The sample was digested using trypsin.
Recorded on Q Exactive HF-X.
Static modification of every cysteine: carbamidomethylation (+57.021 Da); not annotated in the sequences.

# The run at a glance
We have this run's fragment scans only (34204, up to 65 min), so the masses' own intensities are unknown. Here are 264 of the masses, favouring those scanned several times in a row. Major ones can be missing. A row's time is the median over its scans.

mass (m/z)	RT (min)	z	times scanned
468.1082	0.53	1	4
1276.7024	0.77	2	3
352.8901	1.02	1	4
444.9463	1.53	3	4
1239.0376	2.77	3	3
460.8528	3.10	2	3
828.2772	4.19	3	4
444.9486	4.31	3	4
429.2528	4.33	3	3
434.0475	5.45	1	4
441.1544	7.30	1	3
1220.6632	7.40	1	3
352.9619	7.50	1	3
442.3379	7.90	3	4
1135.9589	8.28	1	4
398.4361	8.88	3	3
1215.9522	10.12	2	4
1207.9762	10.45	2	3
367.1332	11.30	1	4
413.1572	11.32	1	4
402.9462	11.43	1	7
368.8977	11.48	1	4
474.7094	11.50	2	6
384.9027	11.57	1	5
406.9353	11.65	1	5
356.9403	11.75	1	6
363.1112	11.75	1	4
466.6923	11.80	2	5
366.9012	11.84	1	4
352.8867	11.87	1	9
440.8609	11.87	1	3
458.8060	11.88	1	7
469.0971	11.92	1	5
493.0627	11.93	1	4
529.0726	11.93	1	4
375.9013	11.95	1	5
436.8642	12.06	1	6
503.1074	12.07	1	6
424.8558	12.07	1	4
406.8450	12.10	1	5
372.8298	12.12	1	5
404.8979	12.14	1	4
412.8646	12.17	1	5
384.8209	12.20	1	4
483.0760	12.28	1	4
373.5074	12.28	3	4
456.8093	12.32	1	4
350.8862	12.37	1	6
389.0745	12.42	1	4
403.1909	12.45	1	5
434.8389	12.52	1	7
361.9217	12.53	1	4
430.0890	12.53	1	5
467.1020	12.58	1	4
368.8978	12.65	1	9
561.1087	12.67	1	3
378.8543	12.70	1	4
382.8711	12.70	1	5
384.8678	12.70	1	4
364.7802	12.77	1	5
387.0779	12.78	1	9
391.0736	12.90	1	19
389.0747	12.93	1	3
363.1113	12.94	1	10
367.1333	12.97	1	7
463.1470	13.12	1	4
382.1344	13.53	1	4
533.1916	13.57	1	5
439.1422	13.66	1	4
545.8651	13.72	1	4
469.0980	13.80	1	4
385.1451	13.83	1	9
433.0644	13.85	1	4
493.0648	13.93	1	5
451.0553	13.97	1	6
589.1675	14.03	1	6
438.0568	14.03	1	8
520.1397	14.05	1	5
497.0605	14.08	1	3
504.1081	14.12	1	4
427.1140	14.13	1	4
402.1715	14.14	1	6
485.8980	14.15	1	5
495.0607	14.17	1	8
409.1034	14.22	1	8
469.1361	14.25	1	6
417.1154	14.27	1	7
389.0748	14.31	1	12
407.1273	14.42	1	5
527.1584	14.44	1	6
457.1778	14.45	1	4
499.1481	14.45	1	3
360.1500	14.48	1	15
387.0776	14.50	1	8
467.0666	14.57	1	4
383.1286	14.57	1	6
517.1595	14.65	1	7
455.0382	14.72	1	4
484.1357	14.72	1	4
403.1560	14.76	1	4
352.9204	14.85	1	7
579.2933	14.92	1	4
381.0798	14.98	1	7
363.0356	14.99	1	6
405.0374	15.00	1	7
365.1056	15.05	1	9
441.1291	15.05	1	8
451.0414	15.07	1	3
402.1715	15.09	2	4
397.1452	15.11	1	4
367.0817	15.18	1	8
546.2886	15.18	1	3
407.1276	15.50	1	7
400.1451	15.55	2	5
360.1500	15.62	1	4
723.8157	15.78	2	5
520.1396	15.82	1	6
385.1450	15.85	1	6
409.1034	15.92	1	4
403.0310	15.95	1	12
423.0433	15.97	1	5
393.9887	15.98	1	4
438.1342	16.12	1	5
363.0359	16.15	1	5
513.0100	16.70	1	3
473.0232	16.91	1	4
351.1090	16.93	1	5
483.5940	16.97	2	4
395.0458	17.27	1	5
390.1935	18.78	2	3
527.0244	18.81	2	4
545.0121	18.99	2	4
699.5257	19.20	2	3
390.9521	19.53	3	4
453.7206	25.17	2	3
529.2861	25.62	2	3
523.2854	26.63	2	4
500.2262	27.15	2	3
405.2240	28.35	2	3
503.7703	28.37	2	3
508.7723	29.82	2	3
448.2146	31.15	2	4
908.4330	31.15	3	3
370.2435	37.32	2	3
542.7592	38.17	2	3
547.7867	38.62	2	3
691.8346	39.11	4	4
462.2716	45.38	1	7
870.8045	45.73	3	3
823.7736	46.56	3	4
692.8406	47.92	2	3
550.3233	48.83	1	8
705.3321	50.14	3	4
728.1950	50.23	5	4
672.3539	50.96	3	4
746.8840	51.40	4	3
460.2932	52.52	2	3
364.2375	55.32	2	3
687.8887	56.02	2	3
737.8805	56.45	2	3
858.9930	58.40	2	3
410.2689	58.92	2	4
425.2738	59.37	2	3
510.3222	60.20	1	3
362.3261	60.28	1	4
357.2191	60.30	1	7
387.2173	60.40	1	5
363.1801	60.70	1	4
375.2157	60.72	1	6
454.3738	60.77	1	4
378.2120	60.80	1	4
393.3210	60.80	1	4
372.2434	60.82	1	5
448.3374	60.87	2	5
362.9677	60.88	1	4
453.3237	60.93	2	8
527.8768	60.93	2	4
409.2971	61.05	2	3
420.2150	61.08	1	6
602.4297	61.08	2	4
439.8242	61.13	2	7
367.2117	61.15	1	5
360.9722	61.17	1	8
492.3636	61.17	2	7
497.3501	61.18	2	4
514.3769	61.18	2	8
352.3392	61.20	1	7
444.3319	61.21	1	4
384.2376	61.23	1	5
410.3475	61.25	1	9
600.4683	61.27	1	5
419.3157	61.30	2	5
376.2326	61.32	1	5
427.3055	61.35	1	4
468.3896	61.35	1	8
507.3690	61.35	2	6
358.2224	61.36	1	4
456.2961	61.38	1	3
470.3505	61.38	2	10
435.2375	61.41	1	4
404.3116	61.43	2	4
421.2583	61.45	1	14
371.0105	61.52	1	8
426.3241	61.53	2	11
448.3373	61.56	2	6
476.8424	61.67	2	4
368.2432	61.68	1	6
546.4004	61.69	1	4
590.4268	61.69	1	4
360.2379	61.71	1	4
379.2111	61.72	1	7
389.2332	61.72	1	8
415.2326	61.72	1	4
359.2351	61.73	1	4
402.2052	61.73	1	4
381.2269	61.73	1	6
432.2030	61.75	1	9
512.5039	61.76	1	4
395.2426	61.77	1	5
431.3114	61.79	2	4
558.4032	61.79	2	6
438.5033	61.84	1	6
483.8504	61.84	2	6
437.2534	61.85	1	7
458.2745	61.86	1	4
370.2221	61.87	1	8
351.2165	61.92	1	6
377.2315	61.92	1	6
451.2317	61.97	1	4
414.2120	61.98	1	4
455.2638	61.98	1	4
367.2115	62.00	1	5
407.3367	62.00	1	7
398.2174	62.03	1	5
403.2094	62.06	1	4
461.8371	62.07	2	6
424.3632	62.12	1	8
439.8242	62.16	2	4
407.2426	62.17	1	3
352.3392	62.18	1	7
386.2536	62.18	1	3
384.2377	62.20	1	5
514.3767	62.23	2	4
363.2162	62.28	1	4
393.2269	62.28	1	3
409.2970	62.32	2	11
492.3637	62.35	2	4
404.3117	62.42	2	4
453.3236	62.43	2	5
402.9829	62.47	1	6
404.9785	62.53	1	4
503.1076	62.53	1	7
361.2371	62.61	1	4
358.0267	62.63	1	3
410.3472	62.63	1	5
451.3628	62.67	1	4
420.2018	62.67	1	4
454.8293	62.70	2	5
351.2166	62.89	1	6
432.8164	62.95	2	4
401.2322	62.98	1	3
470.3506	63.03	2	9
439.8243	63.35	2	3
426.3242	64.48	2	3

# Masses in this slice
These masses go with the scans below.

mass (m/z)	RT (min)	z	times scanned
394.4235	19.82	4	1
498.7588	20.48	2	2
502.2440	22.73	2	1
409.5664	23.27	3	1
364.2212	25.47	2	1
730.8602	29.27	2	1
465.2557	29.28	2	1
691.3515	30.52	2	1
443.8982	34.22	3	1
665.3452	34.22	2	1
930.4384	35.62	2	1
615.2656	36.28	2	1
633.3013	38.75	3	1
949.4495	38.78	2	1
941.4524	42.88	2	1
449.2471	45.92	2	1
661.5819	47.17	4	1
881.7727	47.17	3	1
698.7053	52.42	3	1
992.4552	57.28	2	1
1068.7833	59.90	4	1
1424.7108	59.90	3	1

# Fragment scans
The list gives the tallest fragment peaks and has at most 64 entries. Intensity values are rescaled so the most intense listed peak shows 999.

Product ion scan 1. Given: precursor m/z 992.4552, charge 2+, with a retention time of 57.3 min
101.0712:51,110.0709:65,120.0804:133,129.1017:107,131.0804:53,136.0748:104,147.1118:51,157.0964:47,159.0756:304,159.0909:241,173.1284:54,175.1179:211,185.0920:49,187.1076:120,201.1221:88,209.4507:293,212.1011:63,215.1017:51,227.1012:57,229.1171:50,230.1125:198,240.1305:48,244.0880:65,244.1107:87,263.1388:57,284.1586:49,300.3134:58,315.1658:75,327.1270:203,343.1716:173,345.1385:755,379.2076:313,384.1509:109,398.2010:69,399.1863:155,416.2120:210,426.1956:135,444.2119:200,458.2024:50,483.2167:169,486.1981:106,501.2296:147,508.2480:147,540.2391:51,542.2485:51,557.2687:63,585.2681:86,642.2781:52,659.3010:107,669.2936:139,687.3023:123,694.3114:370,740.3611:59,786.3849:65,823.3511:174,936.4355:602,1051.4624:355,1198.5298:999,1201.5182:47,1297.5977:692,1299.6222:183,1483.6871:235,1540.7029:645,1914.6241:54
Possible sequences: {"TGADVGWVFD(me)VEGEEGFR": "speculative", "TGADVGWVFDVE(me)GEEGFR": "speculative"}
Fragment ions, taking the likeliest candidate: Imm-F (120.08) | VG-CO internal (129.10) | a2 (131.08) | VG internal (157.10) | b2 (159.08) | Imm-W (159.09) | y1 (175.12) | DV-CO internal (187.11) | D(me)V-CO internal (201.12) | b3-H2O (212.10) | DV internal (215.10) | D(me)V internal (229.12) | b3 (230.11) | b4-H2O (327.13) | VGW internal (343.17) | b4 (345.14) | y3 (379.21) | b5-H2O (426.20) | DVGW internal (458.20) | b6-H2O (483.22) | b6 (501.23) | y4 (508.25) | b7-H2O (669.29) | b7 (687.30) | y6 (694.31) | y7 (823.35) | y9 (1051.46) | y10 (1198.53) | y11 (1297.60) | y12 (1483.69) | y13 (1540.70)

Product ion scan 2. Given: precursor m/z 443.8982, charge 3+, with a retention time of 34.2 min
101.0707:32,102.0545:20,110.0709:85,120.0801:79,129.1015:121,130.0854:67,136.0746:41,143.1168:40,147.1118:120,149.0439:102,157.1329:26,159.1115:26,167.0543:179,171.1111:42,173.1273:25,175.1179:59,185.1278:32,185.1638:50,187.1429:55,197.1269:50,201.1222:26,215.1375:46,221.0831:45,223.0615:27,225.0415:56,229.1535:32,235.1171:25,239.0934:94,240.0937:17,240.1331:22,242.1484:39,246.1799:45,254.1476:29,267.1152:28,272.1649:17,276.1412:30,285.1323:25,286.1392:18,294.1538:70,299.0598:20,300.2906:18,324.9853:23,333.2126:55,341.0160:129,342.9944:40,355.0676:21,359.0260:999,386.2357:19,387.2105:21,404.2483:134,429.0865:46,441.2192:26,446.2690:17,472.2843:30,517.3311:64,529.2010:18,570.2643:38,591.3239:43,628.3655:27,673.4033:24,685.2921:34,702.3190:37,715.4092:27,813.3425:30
Possible sequences: {"GVHFEDQLASVK": "firm"}
Fragment ions: Imm-Q (101.07) | Imm-E (102.05) | Imm-H (110.07) | Imm-F (120.08) | a2 (129.10) | y1-NH3 (130.09) | y1 (147.11) | y2-NH3 (229.15) | y2 (246.18) | b3-H2O (276.14) | b3 (294.15) | y3 (333.21) | y4-H2O (386.24) | y4 (404.25) | b4 (441.22) | y5 (517.33) | HFED internal (529.20) | b5 (570.26) | y6-NH3 (628.37) | b6 (685.29) | b7 (813.34)

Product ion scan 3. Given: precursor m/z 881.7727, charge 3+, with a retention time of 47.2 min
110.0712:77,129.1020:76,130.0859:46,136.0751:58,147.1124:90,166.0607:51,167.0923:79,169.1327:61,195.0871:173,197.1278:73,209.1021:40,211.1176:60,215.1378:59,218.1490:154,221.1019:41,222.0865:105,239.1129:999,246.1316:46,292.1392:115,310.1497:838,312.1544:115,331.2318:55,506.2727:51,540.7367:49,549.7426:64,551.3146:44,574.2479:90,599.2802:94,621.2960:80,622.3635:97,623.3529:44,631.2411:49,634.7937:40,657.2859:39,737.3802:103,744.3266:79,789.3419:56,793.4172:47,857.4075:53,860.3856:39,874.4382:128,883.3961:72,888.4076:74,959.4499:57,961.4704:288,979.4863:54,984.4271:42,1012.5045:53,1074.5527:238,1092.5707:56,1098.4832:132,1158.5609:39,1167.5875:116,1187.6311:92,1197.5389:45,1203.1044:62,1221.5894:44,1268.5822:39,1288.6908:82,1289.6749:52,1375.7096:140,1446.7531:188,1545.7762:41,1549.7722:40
Possible sequences: {"THAPVDFDTNVASTIISHDAGYIAK": "firm"}
Fragment ions: Imm-H (110.07) | y1-H2O (129.10) | y1-NH3 (130.09) | Imm-Y (136.08) | y1 (147.11) | PV-CO internal (169.13) | PV internal (197.13) | HA internal (209.10) | a2 (211.12) | TI internal (215.14) | y2 (218.15) | b2-H2O (221.10) | b2 (239.11) | b3-H2O (292.14) | b3 (310.15) | PVD internal (312.15) | y3 (331.23) | b5 (506.27) | b10-H2O^2+ (540.74) | b10^2+ (549.74) | y5 (551.31) | PVDFD internal (574.25) | b11^2+ (599.28) | b6 (621.30) | y6 (622.36) | b12^2+ (634.79) | y7 (737.38) | y8-NH3 (857.41) | y8 (874.44) | b8 (883.40) | y9 (961.47) | b9 (984.43) | y10 (1074.55) | b10 (1098.48) | y22-H2O^2+ (1158.56) | y22^2+ (1167.59) | y11 (1187.63) | b11 (1197.54) | y23^2+ (1203.10) | b12 (1268.58) | y12 (1288.69) | y13 (1375.71) | y14 (1446.75)

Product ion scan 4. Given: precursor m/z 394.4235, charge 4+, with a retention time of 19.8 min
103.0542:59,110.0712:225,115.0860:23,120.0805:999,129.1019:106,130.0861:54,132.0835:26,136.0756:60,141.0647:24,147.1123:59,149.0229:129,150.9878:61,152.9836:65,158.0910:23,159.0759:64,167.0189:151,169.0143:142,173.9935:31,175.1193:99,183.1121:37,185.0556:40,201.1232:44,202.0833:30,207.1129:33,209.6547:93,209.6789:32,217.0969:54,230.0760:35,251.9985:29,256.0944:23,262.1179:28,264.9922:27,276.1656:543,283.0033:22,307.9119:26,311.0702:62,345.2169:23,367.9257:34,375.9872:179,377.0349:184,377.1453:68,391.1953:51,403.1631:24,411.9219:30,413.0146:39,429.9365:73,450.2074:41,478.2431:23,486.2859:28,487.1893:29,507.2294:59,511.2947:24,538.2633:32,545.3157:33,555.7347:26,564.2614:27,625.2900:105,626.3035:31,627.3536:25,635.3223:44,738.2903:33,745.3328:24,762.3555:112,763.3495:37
Possible sequences: {"FNDANGGHHSFDTR": "firm"}
Fragment ions: Imm-H (110.07) | Imm-F (120.08) | y1-NH3 (158.09) | y1 (175.12) | ND-CO internal (202.08) | ND internal (230.08) | b2 (262.12) | y2 (276.17) | b3 (377.15) | y3 (391.20) | y7^2+ (450.21) | HSFD internal (487.19) | y9^2+ (507.23) | y4 (538.26) | y10-NH3^2+ (555.73) | y10^2+ (564.26) | y5 (625.29) | y6-NH3 (745.33) | y6 (762.36)

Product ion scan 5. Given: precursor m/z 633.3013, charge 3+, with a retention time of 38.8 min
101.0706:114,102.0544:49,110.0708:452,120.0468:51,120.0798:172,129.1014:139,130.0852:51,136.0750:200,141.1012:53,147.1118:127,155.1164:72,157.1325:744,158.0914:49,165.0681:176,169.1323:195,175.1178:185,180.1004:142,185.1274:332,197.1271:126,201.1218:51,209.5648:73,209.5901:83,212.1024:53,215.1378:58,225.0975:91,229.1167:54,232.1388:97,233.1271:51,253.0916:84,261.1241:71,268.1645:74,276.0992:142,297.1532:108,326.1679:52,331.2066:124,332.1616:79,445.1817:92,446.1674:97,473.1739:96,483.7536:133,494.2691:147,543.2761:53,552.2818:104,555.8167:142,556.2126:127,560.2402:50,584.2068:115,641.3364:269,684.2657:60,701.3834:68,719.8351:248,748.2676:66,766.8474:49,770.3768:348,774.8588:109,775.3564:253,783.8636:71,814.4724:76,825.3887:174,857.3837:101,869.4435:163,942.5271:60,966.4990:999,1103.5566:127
Possible sequences: {"ALM(ox)QGYDHPVEFYVGR": "firm"}
Fragment ions: Imm-Q (101.07) | Imm-E (102.05) | Imm-H (110.07) | Imm-F (120.08) | Imm-Y (136.08) | a2 (157.13) | y1-NH3 (158.09) | PV-CO internal (169.13) | y1 (175.12) | b2 (185.13) | PV internal (197.13) | VE-CO internal (201.12) | DH-CO internal (225.10) | VE internal (229.12) | y2 (232.14) | DH internal (253.09) | LM(ox) internal (261.12) | b3-CH4SO (268.16) | M(ox)Q internal (276.10) | PVE internal (326.17) | y3 (331.21) | b3 (332.16) | GYDH internal (473.17) | y8^2+ (483.75) | y4 (494.27) | y9-H2O^2+ (543.28) | y9^2+ (552.28) | y5 (641.34) | y12^2+ (719.84) | y6 (770.38) | y13-H2O^2+ (774.86) | y13-NH3^2+ (775.36) | y13^2+ (783.86) | y14-CH4SO^2+ (825.39) | y14^2+ (857.38) | y7 (869.44) | y8 (966.50) | y9 (1103.56)

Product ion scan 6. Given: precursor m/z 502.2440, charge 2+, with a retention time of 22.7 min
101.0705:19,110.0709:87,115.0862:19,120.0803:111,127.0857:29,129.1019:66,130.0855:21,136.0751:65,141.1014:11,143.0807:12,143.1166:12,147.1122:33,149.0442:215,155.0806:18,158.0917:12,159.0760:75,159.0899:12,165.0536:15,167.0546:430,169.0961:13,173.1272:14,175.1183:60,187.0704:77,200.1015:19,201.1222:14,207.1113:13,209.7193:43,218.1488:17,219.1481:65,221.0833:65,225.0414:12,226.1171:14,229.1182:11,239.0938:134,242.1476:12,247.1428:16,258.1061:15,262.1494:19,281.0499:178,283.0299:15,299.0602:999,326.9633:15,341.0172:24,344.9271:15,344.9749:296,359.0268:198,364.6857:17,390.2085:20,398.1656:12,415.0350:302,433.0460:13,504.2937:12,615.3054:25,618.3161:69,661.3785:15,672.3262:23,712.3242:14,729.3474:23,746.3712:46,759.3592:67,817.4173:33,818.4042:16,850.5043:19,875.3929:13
Possible sequences: {"DAAQDLQSR": "fair"}
Fragment ions: Imm-Q (101.07) | y1-NH3 (158.09) | a2 (159.08) | y1 (175.12) | b2 (187.07) | b3 (258.11) | y2 (262.15) | y6-H2O^2+ (364.69) | y3 (390.21) | y5 (618.32) | y6-NH3 (729.35) | y6 (746.37) | y7 (817.42)

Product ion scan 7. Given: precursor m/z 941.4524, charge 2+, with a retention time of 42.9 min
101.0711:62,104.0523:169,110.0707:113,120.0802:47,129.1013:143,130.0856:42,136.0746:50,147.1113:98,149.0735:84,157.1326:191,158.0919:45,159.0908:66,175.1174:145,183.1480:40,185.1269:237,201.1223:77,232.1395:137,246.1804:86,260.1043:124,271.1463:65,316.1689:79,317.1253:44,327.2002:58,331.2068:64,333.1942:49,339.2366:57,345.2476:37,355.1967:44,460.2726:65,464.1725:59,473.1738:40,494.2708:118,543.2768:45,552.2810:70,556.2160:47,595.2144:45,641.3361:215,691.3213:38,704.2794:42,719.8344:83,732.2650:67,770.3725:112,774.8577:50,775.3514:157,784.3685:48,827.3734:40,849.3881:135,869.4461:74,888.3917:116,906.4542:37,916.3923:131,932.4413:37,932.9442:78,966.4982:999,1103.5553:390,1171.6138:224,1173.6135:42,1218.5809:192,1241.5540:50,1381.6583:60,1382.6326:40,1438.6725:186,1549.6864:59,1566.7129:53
Against scan 5, the neutral mass is about 15.99 Da lighter. Recurring here: that scan's y4, y5, y6, y7, y8, y9, y9^2+ and y12^2+. Shifted by that mass, divided by the ion's charge: that scan's b3 to 316.17, y14^2+ to 849.39.
Possible sequences: {"ALMQGYDHPVEFYVGR": "firm"}
Fragment ions: Imm-Q (101.07) | Imm-M (104.05) | Imm-H (110.07) | Imm-F (120.08) | Imm-Y (136.07) | a2 (157.13) | y1-NH3 (158.09) | y1 (175.12) | b2 (185.13) | y2 (232.14) | MQ internal (260.10) | b3 (316.17) | MQG internal (317.13) | y3 (331.21) | QGYD internal (464.17) | GYDH internal (473.17) | y4 (494.27) | y9-H2O^2+ (543.28) | y9^2+ (552.28) | y5 (641.34) | y11^2+ (691.32) | y12^2+ (719.83) | y6 (770.37) | y13-H2O^2+ (774.86) | y13-NH3^2+ (775.35) | y14^2+ (849.39) | y7 (869.45) | a8 (888.39) | b8 (916.39) | parent-H2O^2+ (932.44) | parent-NH3^2+ (932.94) | y8 (966.50) | y9 (1103.56) | y10 (1218.58) | b11 (1241.55) | y11 (1381.66) | y12 (1438.67) | y13-NH3 (1549.69) | y13 (1566.71)

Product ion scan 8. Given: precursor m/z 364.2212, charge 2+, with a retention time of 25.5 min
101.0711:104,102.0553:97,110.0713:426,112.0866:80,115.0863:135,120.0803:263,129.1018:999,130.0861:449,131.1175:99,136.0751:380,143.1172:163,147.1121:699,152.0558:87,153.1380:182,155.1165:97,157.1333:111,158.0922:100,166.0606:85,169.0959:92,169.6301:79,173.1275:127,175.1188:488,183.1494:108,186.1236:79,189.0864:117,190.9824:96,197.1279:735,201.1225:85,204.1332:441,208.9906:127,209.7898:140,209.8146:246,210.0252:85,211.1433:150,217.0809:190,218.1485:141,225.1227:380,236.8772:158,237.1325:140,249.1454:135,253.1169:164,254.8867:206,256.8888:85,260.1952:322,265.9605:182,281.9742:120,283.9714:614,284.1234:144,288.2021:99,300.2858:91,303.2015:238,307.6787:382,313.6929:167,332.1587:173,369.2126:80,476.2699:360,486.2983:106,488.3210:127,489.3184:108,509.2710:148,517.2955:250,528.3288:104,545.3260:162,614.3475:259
Possible sequences: {"LPADIAK": "fair"}
Fragment ions: y1-H2O (129.10) | y1-NH3 (130.09) | y1 (147.11) | a2 (183.15) | y2-NH3 (201.12) | b2 (211.14) | y2 (218.15) | y6^2+ (307.68) | y5 (517.30) | y6 (614.35)

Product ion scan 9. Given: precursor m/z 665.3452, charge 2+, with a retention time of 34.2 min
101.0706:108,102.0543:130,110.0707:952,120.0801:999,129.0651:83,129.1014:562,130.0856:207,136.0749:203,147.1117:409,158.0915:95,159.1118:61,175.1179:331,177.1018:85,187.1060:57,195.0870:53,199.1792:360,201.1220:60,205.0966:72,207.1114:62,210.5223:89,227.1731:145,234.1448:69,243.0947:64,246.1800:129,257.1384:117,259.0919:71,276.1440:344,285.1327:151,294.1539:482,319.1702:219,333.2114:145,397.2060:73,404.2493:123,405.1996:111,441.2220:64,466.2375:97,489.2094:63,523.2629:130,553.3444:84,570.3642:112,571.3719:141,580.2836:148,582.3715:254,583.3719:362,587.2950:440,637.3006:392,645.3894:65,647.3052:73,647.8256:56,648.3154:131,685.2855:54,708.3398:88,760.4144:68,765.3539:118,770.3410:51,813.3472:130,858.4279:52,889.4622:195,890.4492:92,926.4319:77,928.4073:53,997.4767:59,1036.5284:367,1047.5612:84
The same neutral mass as scan 2, in a different charge state and at about the same time. The peaks in common include scan 2's b3, b4, b6, b7, y1, y2, y3 and y4.
Possible sequences: {"GVHFEDQLASVK": "firm"}
Fragment ions: Imm-Q (101.07) | Imm-E (102.05) | Imm-H (110.07) | Imm-F (120.08) | a2 (129.10) | y1-NH3 (130.09) | y1 (147.11) | SV-CO internal (159.11) | SV internal (187.11) | y2 (246.18) | HF-CO internal (257.14) | b3-H2O (276.14) | HF internal (285.13) | b3 (294.15) | y3 (333.21) | y4 (404.25) | b4 (441.22) | y10^2+ (587.30) | y6 (645.39) | b6 (685.29) | y7 (760.41) | b7 (813.35) | y8 (889.46) | b8 (926.43) | b9 (997.48) | y9 (1036.53)

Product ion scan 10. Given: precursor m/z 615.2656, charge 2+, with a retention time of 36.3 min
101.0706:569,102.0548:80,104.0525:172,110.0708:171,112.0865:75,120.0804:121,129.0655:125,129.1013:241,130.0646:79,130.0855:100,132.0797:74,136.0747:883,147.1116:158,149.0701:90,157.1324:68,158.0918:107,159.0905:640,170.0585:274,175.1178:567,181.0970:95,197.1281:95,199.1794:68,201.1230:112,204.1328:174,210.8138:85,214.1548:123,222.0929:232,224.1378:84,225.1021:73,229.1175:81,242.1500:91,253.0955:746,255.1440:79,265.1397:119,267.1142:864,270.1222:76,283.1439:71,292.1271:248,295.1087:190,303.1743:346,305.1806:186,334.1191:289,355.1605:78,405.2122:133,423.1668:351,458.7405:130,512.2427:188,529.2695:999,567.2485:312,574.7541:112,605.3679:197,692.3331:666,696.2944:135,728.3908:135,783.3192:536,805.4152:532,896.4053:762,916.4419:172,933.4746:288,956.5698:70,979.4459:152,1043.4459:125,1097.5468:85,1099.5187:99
Possible sequences: {"WM(ox)ISEGYGDR": "firm"}
Fragment ions: Imm-E (102.05) | Imm-M (104.05) | Imm-R-NH3 (112.09) | Imm-Y (136.07) | y1-NH3 (158.09) | Imm-W (159.09) | y1 (175.12) | b2-CH4SO (270.12) | b2 (334.12) | y5 (567.25) | y6 (696.29) | y7 (783.32) | y8 (896.41) | y9-CH4SO (979.45) | y9 (1043.45)

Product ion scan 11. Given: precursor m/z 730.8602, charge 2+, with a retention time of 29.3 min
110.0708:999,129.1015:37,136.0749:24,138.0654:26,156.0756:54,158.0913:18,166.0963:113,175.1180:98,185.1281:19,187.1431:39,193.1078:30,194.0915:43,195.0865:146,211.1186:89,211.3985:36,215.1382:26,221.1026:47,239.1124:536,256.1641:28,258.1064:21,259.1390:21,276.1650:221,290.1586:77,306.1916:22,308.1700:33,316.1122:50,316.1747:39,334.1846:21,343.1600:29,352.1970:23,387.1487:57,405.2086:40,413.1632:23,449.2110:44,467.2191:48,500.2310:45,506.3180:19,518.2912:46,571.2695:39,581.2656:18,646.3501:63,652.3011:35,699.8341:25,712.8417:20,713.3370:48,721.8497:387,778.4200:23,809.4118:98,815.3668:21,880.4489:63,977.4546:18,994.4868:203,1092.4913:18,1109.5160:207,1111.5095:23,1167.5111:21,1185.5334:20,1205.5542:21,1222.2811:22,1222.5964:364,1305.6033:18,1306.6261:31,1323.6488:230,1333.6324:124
Possible sequences: {"HTLDNAYQLETR": "firm"}
Fragment ions: Imm-H (110.07) | Imm-Y (136.07) | y1-NH3 (158.09) | y1 (175.12) | TL-CO internal (187.14) | a2 (211.12) | TL internal (215.14) | b2-H2O (221.10) | b2 (239.11) | y2-NH3 (259.14) | y2 (276.17) | b3-H2O (334.18) | LDN internal (343.16) | b3 (352.20) | y3 (405.21) | b4-H2O (449.21) | b4 (467.22) | y4 (518.29) | b5 (581.27) | y5 (646.35) | b6 (652.30) | parent-H2O^2+ (721.85) | y6 (809.41) | b7 (815.37) | y7 (880.45) | y8 (994.49) | y9-NH3 (1092.49) | y9 (1109.52) | y10 (1222.60) | y11-NH3 (1306.63) | y11 (1323.65)

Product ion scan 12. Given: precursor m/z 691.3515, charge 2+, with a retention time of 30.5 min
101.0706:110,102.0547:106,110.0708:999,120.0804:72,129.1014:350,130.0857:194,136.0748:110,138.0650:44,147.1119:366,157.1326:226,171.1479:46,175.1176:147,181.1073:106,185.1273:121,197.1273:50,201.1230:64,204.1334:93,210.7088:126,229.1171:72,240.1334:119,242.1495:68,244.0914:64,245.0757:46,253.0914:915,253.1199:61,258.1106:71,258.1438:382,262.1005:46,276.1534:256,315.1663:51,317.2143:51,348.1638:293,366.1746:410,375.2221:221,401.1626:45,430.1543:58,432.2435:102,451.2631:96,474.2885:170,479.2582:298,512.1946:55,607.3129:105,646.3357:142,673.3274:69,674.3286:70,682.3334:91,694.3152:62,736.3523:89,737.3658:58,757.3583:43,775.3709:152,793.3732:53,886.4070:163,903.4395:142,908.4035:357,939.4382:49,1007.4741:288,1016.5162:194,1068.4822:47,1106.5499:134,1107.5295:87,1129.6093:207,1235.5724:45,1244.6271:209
Possible sequences: {"HDLLQEGDVVEK": "firm"}
Fragment ions: Imm-Q (101.07) | Imm-E (102.05) | Imm-H (110.07) | y1-H2O (129.10) | y1-NH3 (130.09) | y1 (147.11) | DL-CO internal (201.12) | DL internal (229.12) | LQ internal (242.15) | b2 (253.09) | y2-H2O (258.14) | y2 (276.15) | b3-H2O (348.16) | b3 (366.17) | y3 (375.22) | EGDV internal (401.16) | QEGD internal (430.15) | a4 (451.26) | y4 (474.29) | b4 (479.26) | b5 (607.31) | y6 (646.34) | parent-H2O^2+ (682.33) | b6 (736.35) | y7-H2O (757.36) | y7 (775.37) | b7 (793.37) | y8-NH3 (886.41) | y8 (903.44) | b8 (908.40) | b9 (1007.47) | y9 (1016.52) | b10 (1106.55) | y10 (1129.61) | b11 (1235.57) | y11 (1244.63)

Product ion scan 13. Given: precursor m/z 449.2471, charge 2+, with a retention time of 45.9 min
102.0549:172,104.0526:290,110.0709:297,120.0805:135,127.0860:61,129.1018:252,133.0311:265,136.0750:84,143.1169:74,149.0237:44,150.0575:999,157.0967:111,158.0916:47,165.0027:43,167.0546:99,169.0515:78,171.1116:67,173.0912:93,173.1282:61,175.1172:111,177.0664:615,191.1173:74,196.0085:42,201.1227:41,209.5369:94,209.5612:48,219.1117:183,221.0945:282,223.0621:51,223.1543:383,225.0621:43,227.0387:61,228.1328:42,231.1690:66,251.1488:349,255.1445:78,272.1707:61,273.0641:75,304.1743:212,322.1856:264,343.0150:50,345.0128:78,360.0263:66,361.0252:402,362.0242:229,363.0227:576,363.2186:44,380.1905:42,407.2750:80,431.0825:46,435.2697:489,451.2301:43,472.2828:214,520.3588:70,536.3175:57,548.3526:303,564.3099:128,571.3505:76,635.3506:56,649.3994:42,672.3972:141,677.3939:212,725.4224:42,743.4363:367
Possible sequences: {"HIALLEAM": "firm"}
Fragment ions: Imm-E (102.05) | Imm-M (104.05) | Imm-H (110.07) | y1 (150.06) | y2 (221.09) | a2 (223.15) | b2 (251.15) | b3-H2O (304.17) | b3 (322.19) | a4 (407.28) | b4 (435.27) | a5 (520.36) | b5 (548.35) | a6 (649.40) | b6 (677.39)

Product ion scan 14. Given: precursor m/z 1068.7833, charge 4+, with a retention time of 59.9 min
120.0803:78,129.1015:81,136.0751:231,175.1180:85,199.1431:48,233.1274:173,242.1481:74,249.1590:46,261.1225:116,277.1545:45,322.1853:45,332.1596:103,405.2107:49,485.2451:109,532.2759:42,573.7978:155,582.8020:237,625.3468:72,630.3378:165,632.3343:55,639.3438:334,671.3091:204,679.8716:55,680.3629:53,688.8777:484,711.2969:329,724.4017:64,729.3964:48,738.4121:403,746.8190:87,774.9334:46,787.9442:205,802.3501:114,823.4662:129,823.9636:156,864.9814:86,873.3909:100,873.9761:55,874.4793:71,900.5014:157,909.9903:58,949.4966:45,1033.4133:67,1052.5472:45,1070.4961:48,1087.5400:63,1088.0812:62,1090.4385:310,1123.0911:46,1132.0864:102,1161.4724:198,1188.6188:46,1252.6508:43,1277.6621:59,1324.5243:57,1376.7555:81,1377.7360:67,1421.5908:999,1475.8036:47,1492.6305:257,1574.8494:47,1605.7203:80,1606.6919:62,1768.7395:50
Possible sequences: {"KLEEHGALANTIVVVATASESAALQYLAPYAGCAMGEYFR": "firm"}
Fragment ions: Imm-F (120.08) | Imm-Y (136.08) | y1 (175.12) | VV internal (199.14) | PY-CO internal (233.13) | LQ internal (242.15) | YL-CO internal (249.16) | PY internal (261.12) | YL internal (277.15) | y2 (322.19) | APY internal (332.16) | LQY internal (405.21) | y3 (485.25) | b10^2+ (532.28) | b11-H2O^2+ (573.80) | b11^2+ (582.80) | b12-H2O^2+ (630.34) | b12^2+ (639.34) | y5 (671.31) | b13-H2O^2+ (679.87) | b13-NH3^2+ (680.36) | b13^2+ (688.88) | y12^2+ (711.30) | b14-H2O^2+ (729.40) | b14^2+ (738.41) | y13^2+ (746.82) | b15^2+ (787.94) | y6 (802.35) | b16^2+ (823.47) | b16^2+ iso1 (823.96) | b17-H2O^2+ (864.98) | y7 (873.39) | b17^2+ (873.98) | b17^2+ iso1 (874.48) | b18-H2O^2+ (900.50) | b9 (949.50) | y8 (1033.41) | b21-NH3^2+ (1052.55) | b22-NH3^2+ (1088.08) | y9 (1090.44) | b23-H2O^2+ (1123.09) | b23^2+ (1132.09) | y10 (1161.47) | b24^2+ (1188.62) | b25^2+ (1252.65) | b12 (1277.66) | y11 (1324.52) | b13 (1376.76) | y12 (1421.59) | b14 (1475.80) | y13 (1492.63) | b15 (1574.85) | y14 (1605.72) | y15 (1768.74)

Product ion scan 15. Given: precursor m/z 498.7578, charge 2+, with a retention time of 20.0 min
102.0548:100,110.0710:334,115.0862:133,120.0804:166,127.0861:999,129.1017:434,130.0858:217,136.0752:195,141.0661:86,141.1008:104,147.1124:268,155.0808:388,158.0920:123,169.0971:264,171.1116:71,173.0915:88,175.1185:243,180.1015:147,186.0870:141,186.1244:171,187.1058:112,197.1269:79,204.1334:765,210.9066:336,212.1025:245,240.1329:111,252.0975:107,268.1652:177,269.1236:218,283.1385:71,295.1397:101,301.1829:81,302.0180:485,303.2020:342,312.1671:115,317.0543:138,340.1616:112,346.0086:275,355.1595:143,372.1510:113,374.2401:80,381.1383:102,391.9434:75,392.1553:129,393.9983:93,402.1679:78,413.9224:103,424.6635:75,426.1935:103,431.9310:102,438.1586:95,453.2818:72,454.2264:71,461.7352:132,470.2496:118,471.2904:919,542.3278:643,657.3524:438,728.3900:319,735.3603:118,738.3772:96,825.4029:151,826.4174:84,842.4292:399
Possible sequences: {"GPNADAPAVGK": "firm"}
Fragment ions: a2 (127.09) | y1-H2O (129.10) | y1-NH3 (130.09) | AP-CO internal (141.10) | y1 (147.11) | b2 (155.08) | NA-CO internal (158.09) | AP internal (169.10) | AV internal (171.11) | NA internal (186.09) | y2-H2O (186.12) | y2-NH3 (187.11) | y2 (204.13) | PN internal (212.10) | APA internal (240.13) | b3-NH3 (252.10) | PAV internal (268.17) | b3 (269.12) | PNA internal (283.14) | y3 (303.20) | a4 (312.17) | b4 (340.16) | ADAP internal (355.16) | NADA internal (372.15) | y4 (374.24) | b5-NH3 (438.16) | y10-NH3^2+ (461.74) | y10^2+ (470.25) | y5 (471.29) | y6 (542.33) | y7 (657.35) | y8 (728.39) | y9-NH3 (825.40) | y9 (842.43)

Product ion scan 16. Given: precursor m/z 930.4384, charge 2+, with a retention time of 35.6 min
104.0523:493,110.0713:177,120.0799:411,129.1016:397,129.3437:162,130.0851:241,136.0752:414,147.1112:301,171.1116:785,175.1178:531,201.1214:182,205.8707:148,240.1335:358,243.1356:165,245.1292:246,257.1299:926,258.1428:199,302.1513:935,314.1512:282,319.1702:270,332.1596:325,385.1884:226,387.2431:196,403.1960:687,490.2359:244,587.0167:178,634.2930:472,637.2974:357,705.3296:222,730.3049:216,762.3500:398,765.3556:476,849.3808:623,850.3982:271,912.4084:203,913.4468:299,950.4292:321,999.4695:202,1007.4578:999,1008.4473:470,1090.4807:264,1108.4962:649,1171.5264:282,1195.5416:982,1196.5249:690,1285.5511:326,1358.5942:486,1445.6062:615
Possible sequences: {"VAMISYSTGTSGAGSDVEK": "fair"}
Fragment ions: Imm-M (104.05) | y1-H2O (129.10) | y1-NH3 (130.09) | Imm-Y (136.08) | y1 (147.11) | b2 (171.11) | IS internal (201.12) | MI internal (245.13) | y2-H2O (258.14) | b3 (302.15) | MIS-H2O internal (314.15) | MIS internal (332.16) | AMIS internal (403.20) | y4 (490.24) | y6 (634.29) | y7 (705.33) | y8 (762.35) | y9 (849.38) | y10 (950.43) | y11 (1007.46) | y12-H2O (1090.48) | y12 (1108.50) | y13 (1195.54) | y14 (1358.59) | y15 (1445.61)

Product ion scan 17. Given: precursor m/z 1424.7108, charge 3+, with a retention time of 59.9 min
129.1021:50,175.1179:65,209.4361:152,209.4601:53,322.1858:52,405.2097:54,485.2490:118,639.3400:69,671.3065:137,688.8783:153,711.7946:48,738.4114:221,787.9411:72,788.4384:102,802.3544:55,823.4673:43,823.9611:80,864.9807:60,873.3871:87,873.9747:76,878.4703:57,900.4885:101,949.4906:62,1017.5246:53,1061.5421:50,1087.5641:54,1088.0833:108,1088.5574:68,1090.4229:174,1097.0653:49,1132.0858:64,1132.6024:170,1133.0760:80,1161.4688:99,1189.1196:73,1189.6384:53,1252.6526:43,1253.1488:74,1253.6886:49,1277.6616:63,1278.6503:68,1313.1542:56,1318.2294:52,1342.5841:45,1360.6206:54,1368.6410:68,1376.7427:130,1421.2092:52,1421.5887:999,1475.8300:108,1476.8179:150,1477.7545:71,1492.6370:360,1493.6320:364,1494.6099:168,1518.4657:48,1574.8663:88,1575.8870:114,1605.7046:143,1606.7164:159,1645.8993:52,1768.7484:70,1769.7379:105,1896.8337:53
Same neutral mass as scan 14, at another charge and at about the same time. Recurring here: that scan's y6, y7, y9, y10, y12, y13, y14 and y15.
Possible sequences: {"KLEEHGALANTIVVVATASESAALQYLAPYAGCAMGEYFR": "firm"}
Fragment ions: y1 (175.12) | y2 (322.19) | LQY internal (405.21) | y3 (485.25) | b12^2+ (639.34) | y5 (671.31) | b13^2+ (688.88) | b14^2+ (738.41) | b15^2+ (787.94) | b15^2+ iso1 (788.44) | y6 (802.35) | b16^2+ (823.47) | b17-H2O^2+ (864.98) | y7 (873.39) | b17^2+ (873.97) | b8 (878.47) | b18-H2O^2+ (900.49) | b9 (949.49) | b20^2+ (1017.52) | b22-H2O^2+ (1087.56) | b22-NH3^2+ (1088.08) | y9 (1090.42) | b23^2+ (1132.09) | y10 (1161.47) | b25^2+ (1252.65) | b25^2+ iso1 (1253.15) | b12 (1277.66) | b13 (1376.74) | y12 (1421.59) | b14 (1475.83) | y13 (1492.64) | y13 iso1 (1493.63) | b15 (1574.87) | y14 (1605.70) | y14 iso1 (1606.72) | b16 (1645.90) | y15 (1768.75) | y15 iso1 (1769.74) | y16 (1896.83)

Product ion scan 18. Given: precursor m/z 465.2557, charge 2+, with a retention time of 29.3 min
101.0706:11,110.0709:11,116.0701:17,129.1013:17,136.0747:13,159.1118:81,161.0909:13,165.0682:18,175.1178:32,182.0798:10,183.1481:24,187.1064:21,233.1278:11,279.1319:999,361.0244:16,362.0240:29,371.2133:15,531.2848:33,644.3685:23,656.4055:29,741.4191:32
Possible sequences: {"TSPLQIDR": "good"}
Fragment ions: Imm-Q (101.07) | a2 (161.09) | y1 (175.12) | y6^2+ (371.21) | y4 (531.28) | y5 (644.37) | y6 (741.42)

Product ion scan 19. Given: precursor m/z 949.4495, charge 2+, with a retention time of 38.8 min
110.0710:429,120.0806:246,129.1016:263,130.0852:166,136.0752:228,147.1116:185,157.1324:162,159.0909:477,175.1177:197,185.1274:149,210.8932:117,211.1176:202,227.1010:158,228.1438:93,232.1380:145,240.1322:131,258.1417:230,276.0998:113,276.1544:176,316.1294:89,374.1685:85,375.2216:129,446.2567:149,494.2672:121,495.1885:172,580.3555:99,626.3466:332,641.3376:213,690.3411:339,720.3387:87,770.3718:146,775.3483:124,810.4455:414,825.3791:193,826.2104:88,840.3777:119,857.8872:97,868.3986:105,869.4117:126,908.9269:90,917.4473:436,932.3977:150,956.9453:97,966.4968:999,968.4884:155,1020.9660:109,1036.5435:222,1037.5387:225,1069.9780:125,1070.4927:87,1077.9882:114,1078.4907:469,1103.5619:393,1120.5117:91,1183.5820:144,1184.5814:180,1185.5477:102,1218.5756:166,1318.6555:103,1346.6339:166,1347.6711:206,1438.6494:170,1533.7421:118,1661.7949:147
Same neutral mass as scan 5, in a different charge state and at about the same time. Shared peaks include that scan's b2, y1, y2, y4, y5, y6, y8 and y9.
Possible sequences: {"ALM(ox)QGYDHPVEFYVGR": "firm"}
Fragment ions: Imm-H (110.07) | Imm-F (120.08) | Imm-Y (136.08) | a2 (157.13) | y1 (175.12) | b2 (185.13) | y2 (232.14) | y4 (494.27) | y5 (641.34) | y6 (770.37) | b13-H2O^2+ (775.35) | b14-NH3^2+ (825.38) | parent-CH4SO^2+ (917.45) | b8 (932.40) | y8 (966.50) | y9 (1103.56) | y10 (1218.58) | y12 (1438.65)

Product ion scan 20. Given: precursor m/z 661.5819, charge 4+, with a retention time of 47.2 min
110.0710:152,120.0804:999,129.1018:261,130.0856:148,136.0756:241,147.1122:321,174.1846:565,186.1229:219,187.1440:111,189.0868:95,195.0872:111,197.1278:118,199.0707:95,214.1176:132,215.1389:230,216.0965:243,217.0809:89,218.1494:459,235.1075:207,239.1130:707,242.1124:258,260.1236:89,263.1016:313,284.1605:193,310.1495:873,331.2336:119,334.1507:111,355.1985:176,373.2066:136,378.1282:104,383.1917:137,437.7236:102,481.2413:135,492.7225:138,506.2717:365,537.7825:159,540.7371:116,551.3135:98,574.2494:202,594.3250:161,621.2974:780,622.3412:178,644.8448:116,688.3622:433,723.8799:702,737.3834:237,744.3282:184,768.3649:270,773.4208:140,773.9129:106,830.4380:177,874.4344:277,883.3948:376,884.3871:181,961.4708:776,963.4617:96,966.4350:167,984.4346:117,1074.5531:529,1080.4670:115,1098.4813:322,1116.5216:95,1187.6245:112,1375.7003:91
Same neutral mass as scan 3, at another charge and at about the same time. Shared peaks include scan 3's y3, y5, y7, y8, y9, y10, y11 and y13.
Possible sequences: {"THAPVDFDTNVASTIISHDAGYIAK": "firm"}
Fragment ions: Imm-H (110.07) | Imm-F (120.08) | y1-H2O (129.10) | y1-NH3 (130.09) | Imm-Y (136.08) | y1 (147.11) | NV-CO internal (186.12) | TI-CO internal (187.14) | ST internal (189.09) | PV internal (197.13) | DT-H2O internal (199.07) | NV internal (214.12) | TI internal (215.14) | TN internal (216.10) | DT internal (217.08) | y2 (218.15) | DF-CO internal (235.11) | b2 (239.11) | AST-H2O internal (242.11) | AST internal (260.12) | DF internal (263.10) | b3 (310.15) | y3 (331.23) | ASTI internal (373.21) | DFD internal (378.13) | APVD internal (383.19) | y8^2+ (437.72) | y9^2+ (481.24) | b9^2+ (492.72) | b5 (506.27) | y10^2+ (537.78) | b10-H2O^2+ (540.74) | y5 (551.31) | PVDFD internal (574.25) | y11^2+ (594.33) | b6 (621.30) | y12^2+ (644.84) | y13^2+ (688.36) | y14^2+ (723.88) | y7 (737.38) | b7 (768.36) | y15^2+ (773.42) | y16^2+ (830.44) | y8 (874.43) | b8 (883.39) | y9 (961.47) | b9-H2O (966.44) | b9 (984.43) | y10 (1074.55) | b10-H2O (1080.47) | b10 (1098.48) | y11 (1187.62) | y13 (1375.70)

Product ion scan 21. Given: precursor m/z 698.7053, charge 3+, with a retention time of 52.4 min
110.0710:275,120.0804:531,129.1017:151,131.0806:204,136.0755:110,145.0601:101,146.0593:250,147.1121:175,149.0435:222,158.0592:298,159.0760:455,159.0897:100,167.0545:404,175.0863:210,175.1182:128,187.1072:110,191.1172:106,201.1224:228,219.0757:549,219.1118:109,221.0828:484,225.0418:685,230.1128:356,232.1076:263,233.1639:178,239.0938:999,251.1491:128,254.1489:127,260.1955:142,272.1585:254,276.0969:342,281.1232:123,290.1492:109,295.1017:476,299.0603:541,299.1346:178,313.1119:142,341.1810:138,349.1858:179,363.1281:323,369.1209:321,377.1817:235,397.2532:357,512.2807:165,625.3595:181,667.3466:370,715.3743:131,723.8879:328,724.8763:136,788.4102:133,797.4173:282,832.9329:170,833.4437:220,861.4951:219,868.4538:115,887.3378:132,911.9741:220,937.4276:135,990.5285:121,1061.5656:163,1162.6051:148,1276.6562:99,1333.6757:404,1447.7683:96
Possible sequences: {"TGISAAFIGNTAEHVIDHLK": "firm"}
Fragment ions: Imm-H (110.07) | Imm-F (120.08) | y1-H2O (129.10) | a2 (131.08) | y1 (147.11) | b2 (159.08) | SAA internal (230.11) | b3-H2O (254.15) | y2 (260.20) | b3 (272.16) | AAF internal (290.15) | b4-H2O (341.18) | SAAF internal (377.18) | y3 (397.25) | y4 (512.28) | y5 (625.36) | y12^2+ (667.35) | y13-NH3^2+ (715.37) | y13^2+ (723.89) | y14-H2O^2+ (788.41) | y14^2+ (797.42) | y15^2+ (832.93) | y7 (861.50) | y16^2+ (868.45) | y17^2+ (911.97) | y8 (990.53) | y9 (1061.57) | y10 (1162.61) | y11 (1276.66) | y12 (1333.68)

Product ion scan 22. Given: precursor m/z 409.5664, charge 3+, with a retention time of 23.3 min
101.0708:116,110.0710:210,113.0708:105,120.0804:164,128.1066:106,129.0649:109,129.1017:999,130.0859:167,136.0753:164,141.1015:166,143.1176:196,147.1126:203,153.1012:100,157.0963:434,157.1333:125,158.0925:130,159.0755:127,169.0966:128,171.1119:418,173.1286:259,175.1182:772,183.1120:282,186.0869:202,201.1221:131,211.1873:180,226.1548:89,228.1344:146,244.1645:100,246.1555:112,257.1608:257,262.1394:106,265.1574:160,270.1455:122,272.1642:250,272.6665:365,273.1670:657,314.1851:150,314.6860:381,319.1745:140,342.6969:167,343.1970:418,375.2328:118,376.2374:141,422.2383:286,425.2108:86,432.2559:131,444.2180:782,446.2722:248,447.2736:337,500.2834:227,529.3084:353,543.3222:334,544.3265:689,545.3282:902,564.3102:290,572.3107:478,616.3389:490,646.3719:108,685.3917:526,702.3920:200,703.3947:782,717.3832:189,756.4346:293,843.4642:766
Possible sequences: {"VGAGVSAIKPGDR": "firm"}
Fragment ions: a2 (129.10) | b2 (157.10) | y1-NH3 (158.09) | y1 (175.12) | GAG internal (186.09) | b3 (228.13) | y6^2+ (343.20) | y8^2+ (422.24) | b10-NH3^2+ (432.26) | y4 (444.22) | y10^2+ (500.28) | y12^2+ (564.31) | y5 (572.31) | y6 (685.39) | y7 (756.43) | y8 (843.46)

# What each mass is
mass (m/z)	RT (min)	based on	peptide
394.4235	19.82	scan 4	FNDANGGHHSFDTR
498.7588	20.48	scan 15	GPNADAPAVGK
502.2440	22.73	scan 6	DAAQDLQSR (uncertain)
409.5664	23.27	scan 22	VGAGVSAIKPGDR
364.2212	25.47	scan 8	LPADIAK (uncertain)
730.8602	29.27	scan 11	HTLDNAYQLETR
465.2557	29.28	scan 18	TSPLQIDR
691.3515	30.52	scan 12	HDLLQEGDVVEK
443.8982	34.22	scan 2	GVHFEDQLASVK
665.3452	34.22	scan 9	GVHFEDQLASVK
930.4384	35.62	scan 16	VAMISYSTGTSGAGSDVEK (uncertain)
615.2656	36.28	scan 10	WM(ox)ISEGYGDR
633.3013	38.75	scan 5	ALM(ox)QGYDHPVEFYVGR
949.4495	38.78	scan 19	ALM(ox)QGYDHPVEFYVGR
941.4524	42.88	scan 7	ALMQGYDHPVEFYVGR
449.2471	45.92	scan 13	HIALLEAM
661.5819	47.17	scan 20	THAPVDFDTNVASTIISHDAGYIAK
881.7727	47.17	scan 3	THAPVDFDTNVASTIISHDAGYIAK
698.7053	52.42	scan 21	TGISAAFIGNTAEHVIDHLK
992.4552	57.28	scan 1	TGADVGWVFD(me)VEGEEGFR (only a guess)
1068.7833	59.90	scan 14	KLEEHGALANTIVVVATASESAALQYLAPYAGCAMGEYFR
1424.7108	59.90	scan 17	KLEEHGALANTIVVVATASESAALQYLAPYAGCAMGEYFR